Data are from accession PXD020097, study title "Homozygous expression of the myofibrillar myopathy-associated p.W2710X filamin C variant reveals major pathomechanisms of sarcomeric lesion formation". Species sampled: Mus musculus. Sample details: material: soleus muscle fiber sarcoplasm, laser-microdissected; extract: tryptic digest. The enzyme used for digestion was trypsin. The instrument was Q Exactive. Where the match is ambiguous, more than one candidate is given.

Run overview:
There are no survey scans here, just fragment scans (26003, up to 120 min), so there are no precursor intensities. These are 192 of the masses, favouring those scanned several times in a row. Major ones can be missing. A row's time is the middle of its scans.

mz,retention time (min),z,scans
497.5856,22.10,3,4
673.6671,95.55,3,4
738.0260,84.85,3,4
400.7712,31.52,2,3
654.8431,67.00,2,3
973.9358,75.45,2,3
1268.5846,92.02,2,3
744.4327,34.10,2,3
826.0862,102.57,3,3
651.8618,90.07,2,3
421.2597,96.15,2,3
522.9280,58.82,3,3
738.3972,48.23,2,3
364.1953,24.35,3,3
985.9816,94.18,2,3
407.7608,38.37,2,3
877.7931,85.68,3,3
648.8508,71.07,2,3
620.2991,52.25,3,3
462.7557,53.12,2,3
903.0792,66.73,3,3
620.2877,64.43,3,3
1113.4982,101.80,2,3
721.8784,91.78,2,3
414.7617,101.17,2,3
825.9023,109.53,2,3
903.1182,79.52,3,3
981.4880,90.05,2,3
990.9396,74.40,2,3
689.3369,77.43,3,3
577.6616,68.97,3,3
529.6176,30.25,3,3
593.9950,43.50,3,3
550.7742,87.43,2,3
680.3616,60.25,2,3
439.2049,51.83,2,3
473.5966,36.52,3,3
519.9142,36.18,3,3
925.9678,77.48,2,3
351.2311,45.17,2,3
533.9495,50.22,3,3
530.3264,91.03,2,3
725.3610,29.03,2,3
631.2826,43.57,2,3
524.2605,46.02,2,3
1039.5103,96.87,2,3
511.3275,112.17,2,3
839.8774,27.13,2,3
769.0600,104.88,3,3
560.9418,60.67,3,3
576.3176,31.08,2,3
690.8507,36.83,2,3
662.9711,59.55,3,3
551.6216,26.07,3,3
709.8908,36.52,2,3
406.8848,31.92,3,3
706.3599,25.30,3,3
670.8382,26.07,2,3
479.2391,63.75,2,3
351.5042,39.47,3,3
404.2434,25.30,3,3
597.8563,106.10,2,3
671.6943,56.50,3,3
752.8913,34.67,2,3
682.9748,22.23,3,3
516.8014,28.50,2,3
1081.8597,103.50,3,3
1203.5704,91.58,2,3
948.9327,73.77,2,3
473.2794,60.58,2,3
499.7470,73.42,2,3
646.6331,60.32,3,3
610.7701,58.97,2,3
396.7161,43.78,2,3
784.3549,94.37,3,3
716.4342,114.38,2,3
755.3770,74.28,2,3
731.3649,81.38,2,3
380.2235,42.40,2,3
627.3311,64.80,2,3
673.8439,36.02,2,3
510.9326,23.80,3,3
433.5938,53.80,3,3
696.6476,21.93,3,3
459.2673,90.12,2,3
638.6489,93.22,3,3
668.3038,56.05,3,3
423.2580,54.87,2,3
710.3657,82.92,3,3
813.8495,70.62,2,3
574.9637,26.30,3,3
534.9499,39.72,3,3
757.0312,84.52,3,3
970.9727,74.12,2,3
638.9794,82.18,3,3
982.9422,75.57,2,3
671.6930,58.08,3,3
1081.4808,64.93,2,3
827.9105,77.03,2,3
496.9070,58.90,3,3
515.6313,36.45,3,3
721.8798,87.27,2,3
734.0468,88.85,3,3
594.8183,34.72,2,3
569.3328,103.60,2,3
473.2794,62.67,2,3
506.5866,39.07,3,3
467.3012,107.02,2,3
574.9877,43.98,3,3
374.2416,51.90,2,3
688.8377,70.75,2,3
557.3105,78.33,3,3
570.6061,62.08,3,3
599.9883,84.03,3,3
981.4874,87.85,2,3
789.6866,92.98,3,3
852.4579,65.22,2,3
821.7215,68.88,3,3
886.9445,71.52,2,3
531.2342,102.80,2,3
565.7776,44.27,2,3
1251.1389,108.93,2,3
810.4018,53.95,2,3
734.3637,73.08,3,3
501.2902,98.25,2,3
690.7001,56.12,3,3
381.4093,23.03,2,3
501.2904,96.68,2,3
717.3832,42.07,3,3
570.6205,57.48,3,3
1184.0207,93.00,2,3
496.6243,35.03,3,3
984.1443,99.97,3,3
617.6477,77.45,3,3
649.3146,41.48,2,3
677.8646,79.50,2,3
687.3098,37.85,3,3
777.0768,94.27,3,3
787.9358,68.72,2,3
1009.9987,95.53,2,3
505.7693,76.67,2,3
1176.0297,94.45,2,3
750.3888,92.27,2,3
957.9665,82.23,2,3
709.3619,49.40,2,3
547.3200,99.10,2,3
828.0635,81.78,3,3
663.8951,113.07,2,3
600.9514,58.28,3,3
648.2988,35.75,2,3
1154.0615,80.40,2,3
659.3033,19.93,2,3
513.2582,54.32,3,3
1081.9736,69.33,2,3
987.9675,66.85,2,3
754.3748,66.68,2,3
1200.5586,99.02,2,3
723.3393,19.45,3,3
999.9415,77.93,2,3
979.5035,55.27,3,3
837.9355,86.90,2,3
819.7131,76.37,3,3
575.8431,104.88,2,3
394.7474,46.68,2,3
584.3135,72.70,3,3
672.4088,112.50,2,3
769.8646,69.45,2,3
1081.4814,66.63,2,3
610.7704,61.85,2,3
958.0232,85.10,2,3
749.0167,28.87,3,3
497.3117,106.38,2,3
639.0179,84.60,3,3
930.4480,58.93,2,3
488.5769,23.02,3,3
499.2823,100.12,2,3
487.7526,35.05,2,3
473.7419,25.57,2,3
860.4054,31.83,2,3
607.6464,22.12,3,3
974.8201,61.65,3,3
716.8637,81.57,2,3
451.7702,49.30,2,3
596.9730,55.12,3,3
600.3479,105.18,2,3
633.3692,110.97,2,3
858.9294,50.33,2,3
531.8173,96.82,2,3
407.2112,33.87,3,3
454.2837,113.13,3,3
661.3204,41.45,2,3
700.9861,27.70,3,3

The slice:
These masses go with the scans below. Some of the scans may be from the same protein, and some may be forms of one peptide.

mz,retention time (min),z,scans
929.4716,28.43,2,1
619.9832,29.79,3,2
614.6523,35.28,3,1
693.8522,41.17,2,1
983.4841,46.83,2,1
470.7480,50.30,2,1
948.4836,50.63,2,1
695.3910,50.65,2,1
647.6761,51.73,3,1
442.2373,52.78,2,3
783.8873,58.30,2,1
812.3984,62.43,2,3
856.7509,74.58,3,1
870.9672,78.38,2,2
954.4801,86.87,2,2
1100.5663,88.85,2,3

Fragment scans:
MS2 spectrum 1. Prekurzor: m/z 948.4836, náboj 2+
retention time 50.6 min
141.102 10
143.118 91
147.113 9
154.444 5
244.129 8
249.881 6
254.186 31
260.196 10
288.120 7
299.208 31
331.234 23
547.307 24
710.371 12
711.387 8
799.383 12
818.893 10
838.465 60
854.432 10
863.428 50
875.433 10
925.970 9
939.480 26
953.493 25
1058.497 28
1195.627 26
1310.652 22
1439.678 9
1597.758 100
Best hit: (cam)-LKGTEDELDKYSEALK
Confidence in the match: 0.85
From: Tropomyosin alpha-1 chain (Tpm1, P58771) (or a close relative)
Explained peaks: 143.12 -> a1+ | 147.11 -> y1+ | 244.13 -> int(DK) | 260.20 -> y2+ | 288.12 -> int(GTE) | 299.21 -> b2+ | 331.23 -> y3+ | 547.31 -> y5+ | 710.37 -> y6+ | 799.38 -> y14++ | 818.89 -> b14++ | 838.47 -> y7+ | 854.43 -> y15-H2O++ | 863.43 -> y15++ | 875.43 -> b15++ | 939.48 -> parent-H2O++ | 953.49 -> y8+ | 1058.50 -> b9+ | 1195.63 -> y10+ | 1310.65 -> y11+ | 1439.68 -> y12+ | 1597.76 -> y14+

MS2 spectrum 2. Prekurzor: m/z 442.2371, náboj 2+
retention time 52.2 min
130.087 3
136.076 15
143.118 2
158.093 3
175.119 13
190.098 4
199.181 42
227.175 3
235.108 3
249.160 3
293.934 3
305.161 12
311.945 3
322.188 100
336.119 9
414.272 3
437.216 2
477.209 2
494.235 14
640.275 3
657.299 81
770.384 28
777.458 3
Best hit: ILYGDFR
Confidence in the match: 0.99
From: Myosin-7 (Myh7, Q91Z83) (or a close relative)
Explained peaks: 136.08 -> immonium Y | 158.09 -> y1-NH3+ | 175.12 -> y1+ | 199.18 -> a2+ | 227.18 -> b2+ | 305.16 -> y2-NH3+ | 322.19 -> y2+ | 336.12 -> int(YGD) | 437.22 -> y3+ | 477.21 -> y4-NH3+ | 494.24 -> y4+ | 640.28 -> y5-NH3+ | 657.30 -> y5+ | 770.38 -> y6+

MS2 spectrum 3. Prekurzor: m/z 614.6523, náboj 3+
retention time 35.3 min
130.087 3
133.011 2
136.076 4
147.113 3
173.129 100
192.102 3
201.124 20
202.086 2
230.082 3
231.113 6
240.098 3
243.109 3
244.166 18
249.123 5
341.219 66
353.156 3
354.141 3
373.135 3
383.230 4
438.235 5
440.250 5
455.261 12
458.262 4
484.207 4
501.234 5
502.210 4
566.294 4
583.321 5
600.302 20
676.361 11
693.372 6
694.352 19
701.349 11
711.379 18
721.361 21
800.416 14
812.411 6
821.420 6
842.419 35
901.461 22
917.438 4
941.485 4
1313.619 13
Best hit: TVTVKEDQVMQQNPPK
Confidence in the match: 0.99
From: Myosin-7 (Myh7, Q91Z83)
Explained peaks: 130.09 -> y1-NH3+ | 147.11 -> y1+ | 173.13 -> a2+ | 201.12 -> b2+ | 243.11 -> int(QN) | 244.17 -> y2+ | 341.22 -> y3+ | 373.14 -> int(EDQ) | 383.23 -> b4-H2O+ | 438.24 -> y4-NH3+ | 455.26 -> y4+ | 458.26 -> int(TVKE) | 501.23 -> int(KEDQ) | 502.21 -> int(MQQN) | 566.29 -> b10++ | 583.32 -> y5+ | 694.35 -> b12++ | 711.38 -> y6+ | 721.36 -> y12++ | 812.41 -> y14-H2O++ | 821.42 -> y14++ | 842.42 -> y7+ | 901.46 -> b8+ | 941.49 -> y8+ | 1313.62 -> y11+

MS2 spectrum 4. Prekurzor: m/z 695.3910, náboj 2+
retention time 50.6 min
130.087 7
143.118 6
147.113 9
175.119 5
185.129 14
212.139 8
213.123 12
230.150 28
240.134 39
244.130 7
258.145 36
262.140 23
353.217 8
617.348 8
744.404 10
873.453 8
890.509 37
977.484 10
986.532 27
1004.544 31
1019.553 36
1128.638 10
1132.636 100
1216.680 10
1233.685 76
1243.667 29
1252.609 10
Best hit: (cam)-VTLEYRPVIDK
Confidence in the match: 0.80
From: Succinate dehydrogenase [ubiquinone] flavoprotein subunit, mitochondrial (Sdha, Q8K2B3), if the peptide is right
Explained peaks: 130.09 -> y1-NH3+ | 147.11 -> y1+ | 230.15 -> a2+ | 240.13 -> b2-H2O+ | 244.13 -> y2-H2O+ | 258.15 -> b2+ | 262.14 -> y2+ | 353.22 -> b3-H2O+ | 617.35 -> y10++ | 890.51 -> y7+ | 1019.55 -> y8+ | 1128.64 -> b9+ | 1132.64 -> y9+ | 1233.69 -> y10+ | 1243.67 -> b10+

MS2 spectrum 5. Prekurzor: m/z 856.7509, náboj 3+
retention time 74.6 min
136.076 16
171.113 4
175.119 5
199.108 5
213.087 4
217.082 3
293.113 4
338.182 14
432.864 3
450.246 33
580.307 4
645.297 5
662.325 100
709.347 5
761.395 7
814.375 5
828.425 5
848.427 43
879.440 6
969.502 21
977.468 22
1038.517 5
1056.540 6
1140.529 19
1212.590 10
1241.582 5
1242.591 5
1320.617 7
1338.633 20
Best hit: LSHIEEFISSSPTYESVPDFQR
Confidence in the match: 0.99
From: AMP deaminase 1 (Ampd1, Q3V1D3)
Explained peaks: 136.08 -> immonium Y | 171.11 -> int(PT-CO) | 175.12 -> y1+ | 199.11 -> int(PT) | 213.09 -> int(PD) | 217.08 -> int(ES) | 293.11 -> int(YE) | 338.18 -> b3+ | 450.25 -> y3+ | 580.31 -> b5+ | 645.30 -> y5-NH3+ | 662.33 -> y5+ | 709.35 -> b6+ | 761.40 -> y6+ | 848.43 -> y7+ | 969.50 -> b8+ | 977.47 -> y8+ | 1038.52 -> b9-H2O+ | 1056.54 -> b9+ | 1140.53 -> y9+ | 1212.59 -> b11-H2O+ | 1241.58 -> y10+ | 1242.59 -> y10+ 13C | 1320.62 -> y11-H2O+ | 1338.63 -> y11+

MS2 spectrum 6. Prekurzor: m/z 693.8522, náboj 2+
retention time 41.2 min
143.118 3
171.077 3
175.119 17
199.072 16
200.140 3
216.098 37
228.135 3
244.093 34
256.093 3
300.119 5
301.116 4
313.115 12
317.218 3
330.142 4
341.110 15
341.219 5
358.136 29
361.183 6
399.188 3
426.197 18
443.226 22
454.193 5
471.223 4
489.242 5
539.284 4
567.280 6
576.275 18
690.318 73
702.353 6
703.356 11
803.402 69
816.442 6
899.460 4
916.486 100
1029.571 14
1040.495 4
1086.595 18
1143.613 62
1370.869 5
Best hit: GE(cam)GGILINSQGER
Confidence in the match: 0.35
Alternatives: (cam)-GEGGILINSQGER 0.25
The site of the modification is ambiguous.
From: Succinate dehydrogenase [ubiquinone] flavoprotein subunit, mitochondrial (Sdha, Q8K2B3), if the peptide is right
Explained peaks for the first candidate: 175.12 -> y1+ | 200.14 -> int(IN-CO) | 216.10 -> a2+ | 228.14 -> int(IN) | 244.09 -> b2+ | 301.12 -> b3+ | 330.14 -> a4+ | 341.22 -> int(LIN) | 358.14 -> b4+ | 361.18 -> y3+ | 443.23 -> a5+ | 471.22 -> b5+ | 489.24 -> y4+ | 576.28 -> y5+ | 690.32 -> y6+ | 803.40 -> y7+ | 899.46 -> y8-NH3+ | 916.49 -> y8+ | 1029.57 -> y9+ | 1086.60 -> y10+ | 1143.61 -> y11+

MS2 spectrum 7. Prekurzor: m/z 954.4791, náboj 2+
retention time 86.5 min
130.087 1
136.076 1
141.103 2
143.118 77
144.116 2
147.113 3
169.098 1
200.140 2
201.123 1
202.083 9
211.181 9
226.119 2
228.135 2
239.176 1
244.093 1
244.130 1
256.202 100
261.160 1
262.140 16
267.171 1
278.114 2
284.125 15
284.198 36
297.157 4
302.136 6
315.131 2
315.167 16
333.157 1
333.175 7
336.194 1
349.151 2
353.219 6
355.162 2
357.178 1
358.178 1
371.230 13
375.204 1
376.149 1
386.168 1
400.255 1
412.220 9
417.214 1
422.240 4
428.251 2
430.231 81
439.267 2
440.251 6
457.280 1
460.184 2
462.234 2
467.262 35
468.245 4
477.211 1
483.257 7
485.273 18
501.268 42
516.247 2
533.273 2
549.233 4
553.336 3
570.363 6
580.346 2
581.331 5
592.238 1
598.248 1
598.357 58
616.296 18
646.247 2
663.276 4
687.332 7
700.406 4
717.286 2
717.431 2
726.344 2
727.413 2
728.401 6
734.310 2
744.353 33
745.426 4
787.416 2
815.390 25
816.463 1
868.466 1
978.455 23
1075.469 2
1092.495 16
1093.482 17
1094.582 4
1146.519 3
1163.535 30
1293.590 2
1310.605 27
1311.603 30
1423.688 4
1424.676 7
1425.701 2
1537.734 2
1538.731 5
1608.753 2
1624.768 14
Best hit: (cam)-LLSNLFANYAGADAPADK
Confidence in the match: 0.65
From: Myosin-7 (Myh7, Q91Z83), if the peptide is right
Explained peaks: 130.09 -> y1-NH3+ | 136.08 -> immonium Y | 141.10 -> int(AP-CO) | 143.12 -> a1+ | 147.11 -> y1+ | 169.10 -> int(AP) | 200.14 -> int(NL-CO) | 201.12 -> int(LS) | 202.08 -> int(SN) | 228.14 -> int(NL) | 244.09 -> int(GAD) | 244.13 -> y2-H2O+ | 256.20 -> a2+ | 261.16 -> int(LF) | 262.14 -> y2+ | 278.11 -> int(NY) | 284.13 -> int(DAP) | 284.20 -> b2+ | 315.13 -> int(AGAD) | 315.17 -> y3-H2O+ | 333.16 -> int(FAN) | 333.18 -> y3+ | 349.15 -> int(ANY) | 353.22 -> b3-H2O+ | 355.16 -> int(ADAP) | 371.23 -> b3+ | 375.20 -> int(NLF) | 412.22 -> y4-H2O+ | 428.25 -> int(LSNL) | 430.23 -> y4+ | 457.28 -> a4+ | 462.23 -> int(SNLF) | 467.26 -> b4-H2O+ | 468.25 -> b4-NH3+ | 483.26 -> y5-H2O+ | 485.27 -> b4+ | 501.27 -> y5+ | 570.36 -> a5+ | 580.35 -> b5-H2O+ | 581.33 -> b5-NH3+ | 598.36 -> b5+ | 616.30 -> y6+ | 687.33 -> y7+ | 717.43 -> a6+ | 726.34 -> y8-H2O+ | 727.41 -> b6-H2O+ | 728.40 -> b6-NH3+ | 744.35 -> y8+ | 745.43 -> b6+ | 815.39 -> y9+ | 816.46 -> b7+ | 978.46 -> y10+ | 1075.47 -> y11-NH3+ | 1092.50 -> y11+ | 1146.52 -> y12-NH3+ | 1163.54 -> y12+ | 1310.61 -> y13+ | 1311.60 -> y13+ 13C | 1423.69 -> y14+ | 1537.73 -> y15+ | 1624.77 -> y16+

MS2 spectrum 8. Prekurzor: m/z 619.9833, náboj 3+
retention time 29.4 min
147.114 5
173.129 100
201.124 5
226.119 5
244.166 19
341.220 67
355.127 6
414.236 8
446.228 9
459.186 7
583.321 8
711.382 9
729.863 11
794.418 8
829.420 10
Relative to scan 3, the neutral mass is about 15.99 Da heavier. Shared peaks include that scan's b2+, y1+, y2+, y3+, y5+ and y6+. Moved by the same mass, divided by the ion's charge: scan 3's y14++ to 829.42.
Best hit: TVTVKEDQVM(ox)QQNPPK
Confidence in the match: 0.90
From: Myosin-7 (Myh7, Q91Z83)
Explained peaks: 147.11 -> y1+ | 173.13 -> a2+ | 201.12 -> b2+ | 244.17 -> y2+ | 341.22 -> y3+ | 583.32 -> y5+ | 711.38 -> y6+ | 794.42 -> y7-CH4SO+ | 829.42 -> y14++

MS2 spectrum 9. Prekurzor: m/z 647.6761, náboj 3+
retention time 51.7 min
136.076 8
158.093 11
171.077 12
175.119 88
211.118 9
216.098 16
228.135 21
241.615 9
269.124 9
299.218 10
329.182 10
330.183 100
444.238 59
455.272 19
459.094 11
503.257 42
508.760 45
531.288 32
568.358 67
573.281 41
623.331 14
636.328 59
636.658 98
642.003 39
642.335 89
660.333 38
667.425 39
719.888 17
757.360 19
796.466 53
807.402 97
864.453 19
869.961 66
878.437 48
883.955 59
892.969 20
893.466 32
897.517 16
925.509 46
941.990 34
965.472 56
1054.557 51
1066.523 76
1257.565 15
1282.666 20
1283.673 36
Best hit: (cam)-RIQLVEEELDRAQER
Confidence in the match: 0.65
From: Tropomyosin alpha-1 chain (Tpm1, P58771) (or a close relative), if the peptide is right
Explained peaks: 158.09 -> y1-NH3+ | 175.12 -> y1+ | 299.22 -> a2+ | 330.18 -> y5++ | 444.24 -> y7++ | 455.27 -> b3+ | 503.26 -> y4+ | 508.76 -> y8++ | 568.36 -> b4+ | 573.28 -> y9++ | 642.00 -> parent-NH3+++ | 642.34 -> y5-NH3+ | 667.43 -> b5+ | 719.89 -> b11++ | 757.36 -> y6-NH3+ | 796.47 -> b6+ | 864.45 -> y14++ | 883.96 -> b14++ | 897.52 -> a7+ | 925.51 -> b7+ | 1054.56 -> b8+ | 1257.57 -> y10-NH3+ | 1282.67 -> b10+

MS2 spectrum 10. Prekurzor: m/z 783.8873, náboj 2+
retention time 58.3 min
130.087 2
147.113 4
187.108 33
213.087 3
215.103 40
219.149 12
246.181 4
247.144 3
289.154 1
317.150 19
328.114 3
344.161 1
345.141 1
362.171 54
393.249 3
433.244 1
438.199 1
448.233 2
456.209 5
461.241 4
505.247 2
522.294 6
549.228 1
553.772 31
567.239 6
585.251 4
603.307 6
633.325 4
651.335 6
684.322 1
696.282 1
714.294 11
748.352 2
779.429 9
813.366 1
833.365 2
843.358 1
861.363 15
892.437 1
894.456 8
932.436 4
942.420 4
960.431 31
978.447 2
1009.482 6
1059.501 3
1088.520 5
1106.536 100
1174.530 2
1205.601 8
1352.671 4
Best hit: DVFVPDDKEEFVK
Confidence in the match: 0.99
From: Myosin-7 (Myh7, Q91Z83)
Explained peaks: 130.09 -> y1-NH3+ | 147.11 -> y1+ | 187.11 -> a2+ | 213.09 -> int(PD) | 215.10 -> b2+ | 219.15 -> int(VF-CO) | 246.18 -> y2+ | 247.14 -> int(VF) | 328.11 -> int(PDD) | 344.16 -> b3-H2O+ | 362.17 -> b3+ | 393.25 -> y3+ | 433.24 -> a4+ | 456.21 -> int(PDDK) | 461.24 -> b4+ | 505.25 -> y8++ | 522.29 -> y4+ | 553.77 -> y9++ | 585.25 -> int(PDDKE) | 603.31 -> y10++ | 633.33 -> y5-H2O+ | 651.34 -> y5+ | 714.29 -> int(PDDKEE) | 779.43 -> y6+ | 894.46 -> y7+ | 1009.48 -> y8+ | 1088.52 -> y9-H2O+ | 1106.54 -> y9+ | 1174.53 -> b10+ | 1205.60 -> y10+ | 1352.67 -> y11+

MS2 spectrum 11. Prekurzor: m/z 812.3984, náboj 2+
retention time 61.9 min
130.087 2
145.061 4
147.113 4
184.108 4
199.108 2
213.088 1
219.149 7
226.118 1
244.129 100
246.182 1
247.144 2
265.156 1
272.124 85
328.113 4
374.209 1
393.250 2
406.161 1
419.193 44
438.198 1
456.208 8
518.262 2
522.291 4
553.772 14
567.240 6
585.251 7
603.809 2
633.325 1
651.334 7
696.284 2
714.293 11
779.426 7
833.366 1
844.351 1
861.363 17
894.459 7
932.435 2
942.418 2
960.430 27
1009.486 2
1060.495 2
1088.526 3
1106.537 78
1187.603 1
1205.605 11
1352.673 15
Against scan 10, the neutral mass is about 57.02 Da heavier. Shared peaks include that scan's y5+, y6+, y7+, y8+, y9+, y9++, y10+ and y11+. Shifted by that mass: scan 10's b2+ to 272.12, b3+ to 419.19, b4+ to 518.26.
Best hit: (cam)-DVFVPDDKEEFVK
Confidence in the match: 0.70
From: Myosin-7 (Myh7, Q91Z83), if the peptide is right
Explained peaks: 130.09 -> y1-NH3+ | 145.06 -> a1+ | 147.11 -> y1+ | 213.09 -> int(PD) | 219.15 -> int(VF-CO) | 244.13 -> a2+ | 246.18 -> y2+ | 247.14 -> int(VF) | 272.12 -> b2+ | 328.11 -> int(PDD) | 393.25 -> y3+ | 406.16 -> int(EEF) | 419.19 -> b3+ | 456.21 -> int(PDDK) | 518.26 -> b4+ | 522.29 -> y4+ | 553.77 -> y9++ | 585.25 -> int(PDDKE) | 633.33 -> y5-H2O+ | 651.33 -> y5+ | 714.29 -> int(PDDKEE) | 779.43 -> y6+ | 894.46 -> y7+ | 1009.49 -> y8+ | 1088.53 -> y9-H2O+ | 1106.54 -> y9+ | 1187.60 -> y10-H2O+ | 1205.61 -> y10+ | 1352.67 -> y11+

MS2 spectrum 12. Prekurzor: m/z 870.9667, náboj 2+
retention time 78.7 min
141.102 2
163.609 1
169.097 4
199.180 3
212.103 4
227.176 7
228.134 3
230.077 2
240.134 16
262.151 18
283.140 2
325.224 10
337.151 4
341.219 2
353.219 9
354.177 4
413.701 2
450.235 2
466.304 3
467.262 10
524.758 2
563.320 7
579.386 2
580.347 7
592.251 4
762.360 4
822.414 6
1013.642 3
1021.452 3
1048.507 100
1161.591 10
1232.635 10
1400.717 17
Best hit: ILNPAAIPEGQFIDSR
Confidence in the match: 0.90
From: Myosin-7 (Myh7, Q91Z83) (or a close relative)
Explained peaks: 141.10 -> int(PA-CO) | 169.10 -> int(PA) | 199.18 -> a2+ | 212.10 -> int(NP) | 227.18 -> b2+ | 228.13 -> int(LN) | 240.13 -> int(PAA) | 262.15 -> y2+ | 283.14 -> int(NPA) | 341.22 -> b3+ | 353.22 -> int(PAAI) | 354.18 -> int(NPAA) | 524.76 -> y9++ | 563.32 -> b6-NH3+ | 580.35 -> b6+ | 822.41 -> y7+ | 1048.51 -> y9+ | 1161.59 -> y10+ | 1232.64 -> y11+ | 1400.72 -> y13+

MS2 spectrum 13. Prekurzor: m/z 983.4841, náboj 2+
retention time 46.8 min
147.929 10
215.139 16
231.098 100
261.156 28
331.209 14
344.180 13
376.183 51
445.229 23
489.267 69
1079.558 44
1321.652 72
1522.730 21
Best hit: TEITAEGNASTTTTVIDNK
Confidence in the match: 0.90
From: Triadin (Trdn, E9Q9K5)
Explained peaks: 215.14 -> int(IT) | 231.10 -> b2+ | 261.16 -> y2+ | 344.18 -> b3+ | 376.18 -> y3+ | 445.23 -> b4+ | 489.27 -> y4+ | 1079.56 -> y10+ | 1321.65 -> y13+

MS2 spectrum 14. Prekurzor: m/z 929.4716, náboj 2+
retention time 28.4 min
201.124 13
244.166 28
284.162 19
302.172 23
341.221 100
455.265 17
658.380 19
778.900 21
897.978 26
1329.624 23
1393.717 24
Same neutral mass as scan 8, in a different charge state. Shared peaks include that scan's b2+, y2+ and y3+.
Best hit: TVTVKEDQVM(ox)QQNPPK
Confidence in the match: 0.90
From: Myosin-7 (Myh7, Q91Z83)
Explained peaks: 201.12 -> b2+ | 244.17 -> y2+ | 284.16 -> b3-H2O+ | 302.17 -> b3+ | 341.22 -> y3+ | 455.27 -> y4+ | 658.38 -> b6+ | 778.90 -> y13++ | 1329.62 -> y11+ | 1393.72 -> y12-CH4SO+

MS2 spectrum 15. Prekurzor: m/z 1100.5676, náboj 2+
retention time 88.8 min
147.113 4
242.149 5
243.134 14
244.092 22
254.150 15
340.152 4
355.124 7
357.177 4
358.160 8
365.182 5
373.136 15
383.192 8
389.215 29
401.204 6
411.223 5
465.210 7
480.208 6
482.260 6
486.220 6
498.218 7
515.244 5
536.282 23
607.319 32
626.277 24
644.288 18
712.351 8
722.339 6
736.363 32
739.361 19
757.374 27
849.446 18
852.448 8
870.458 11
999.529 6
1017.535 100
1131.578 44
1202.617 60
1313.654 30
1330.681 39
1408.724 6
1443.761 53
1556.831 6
Best hit: GTLEDQIIQANPALEAFGNAK
Confidence in the match: 0.99
From: Myosin-7 (Myh7, Q91Z83) (or a close relative)
Explained peaks: 147.11 -> y1+ | 242.15 -> int(QI) | 243.13 -> int(LE) | 244.09 -> int(DQ) | 254.15 -> b3-H2O+ | 340.15 -> int(LED-H2O) | 355.12 -> int(EDQ-H2O) | 357.18 -> int(DQI) | 358.16 -> int(LED) | 373.14 -> int(EDQ) | 383.19 -> b4-H2O+ | 389.22 -> y4+ | 401.20 -> b4+ | 411.22 -> int(PALE) | 482.26 -> int(PALEA) | 486.22 -> int(LEDQ) | 498.22 -> b5-H2O+ | 536.28 -> y5+ | 607.32 -> y6+ | 626.28 -> b6-H2O+ | 644.29 -> b6+ | 736.36 -> y7+ | 739.36 -> b7-H2O+ | 757.37 -> b7+ | 849.45 -> y8+ | 852.45 -> b8-H2O+ | 870.46 -> b8+ | 999.53 -> y10-H2O+ | 1017.54 -> y10+ | 1131.58 -> y11+ | 1202.62 -> y12+ | 1313.65 -> y13-NH3+ | 1330.68 -> y13+ | 1443.76 -> y14+ | 1556.83 -> y15+

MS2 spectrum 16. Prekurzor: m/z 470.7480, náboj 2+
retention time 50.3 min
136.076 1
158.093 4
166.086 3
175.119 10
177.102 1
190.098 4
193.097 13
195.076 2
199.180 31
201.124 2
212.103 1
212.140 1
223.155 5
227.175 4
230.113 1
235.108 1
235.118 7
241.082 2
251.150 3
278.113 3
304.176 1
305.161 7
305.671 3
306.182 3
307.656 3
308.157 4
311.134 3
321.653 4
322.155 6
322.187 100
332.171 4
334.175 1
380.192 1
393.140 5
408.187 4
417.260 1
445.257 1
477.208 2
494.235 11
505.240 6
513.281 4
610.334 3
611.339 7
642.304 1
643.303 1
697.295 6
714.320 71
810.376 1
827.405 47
Relative to scan 2, the neutral mass is about 57.02 Da heavier. The peaks in common include scan 2's b2+, y1+ and y2+. Shifted by that mass: that scan's y3+ to 494.24, y5+ to 714.32, y6+ to 827.41.
Best hit: ILYGD(cam)FR
Confidence in the match: 0.70
From: Myosin-7 (Myh7, Q91Z83) (or a close relative), if the peptide is right
Explained peaks: 136.08 -> immonium Y | 158.09 -> y1-NH3+ | 175.12 -> y1+ | 199.18 -> a2+ | 227.18 -> b2+ | 304.18 -> y2-H2O+ | 305.16 -> y2-NH3+ | 322.19 -> y2+ | 334.18 -> int(LYG) | 393.14 -> int(YGD(cam)) | 477.21 -> y3-NH3+ | 494.24 -> y3+ | 697.30 -> y5-NH3+ | 714.32 -> y5+ | 810.38 -> y6-NH3+ | 827.41 -> y6+

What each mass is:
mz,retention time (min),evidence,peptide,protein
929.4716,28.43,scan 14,TVTVKEDQVM(ox)QQNPPK,Myh7
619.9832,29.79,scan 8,TVTVKEDQVM(ox)QQNPPK,Myh7
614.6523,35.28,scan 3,TVTVKEDQVMQQNPPK,Myh7
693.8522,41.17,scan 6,GE(cam)GGILINSQGER (only a guess),"Sdha, if the peptide is right"
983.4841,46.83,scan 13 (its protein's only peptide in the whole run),TEITAEGNASTTTTVIDNK,Trdn (rests on one peptide)
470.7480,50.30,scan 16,ILYGD(cam)FR (uncertain),"Myh7 (or a close relative), if the peptide is right"
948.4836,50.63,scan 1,(cam)-LKGTEDELDKYSEALK,Tpm1 (or a close relative)
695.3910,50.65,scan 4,(cam)-VTLEYRPVIDK (uncertain),"Sdha, if the peptide is right"
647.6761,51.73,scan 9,(cam)-RIQLVEEELDRAQER (uncertain),"Tpm1 (or a close relative), if the peptide is right"
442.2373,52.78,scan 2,ILYGDFR,Myh7 (or a close relative)
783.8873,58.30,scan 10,DVFVPDDKEEFVK,Myh7
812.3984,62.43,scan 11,(cam)-DVFVPDDKEEFVK (uncertain),"Myh7, if the peptide is right"
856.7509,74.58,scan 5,LSHIEEFISSSPTYESVPDFQR,Ampd1
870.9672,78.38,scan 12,ILNPAAIPEGQFIDSR,Myh7 (or a close relative)
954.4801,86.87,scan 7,(cam)-LLSNLFANYAGADAPADK (uncertain),"Myh7, if the peptide is right"
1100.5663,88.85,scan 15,GTLEDQIIQANPALEAFGNAK,Myh7 (or a close relative)

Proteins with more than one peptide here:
- Scans 2, 3, 8, 10, 12, 14 and 15: 5 peptides of Myosin-7 (Myh7, Q91Z83). These scans cover residues 36-48, 68-83, 214-234, 713-719 and 724-739 of its 1935 residues. 3 of the peptides could also come from a close relative. Scans 7, 11 and 16 may belong here too.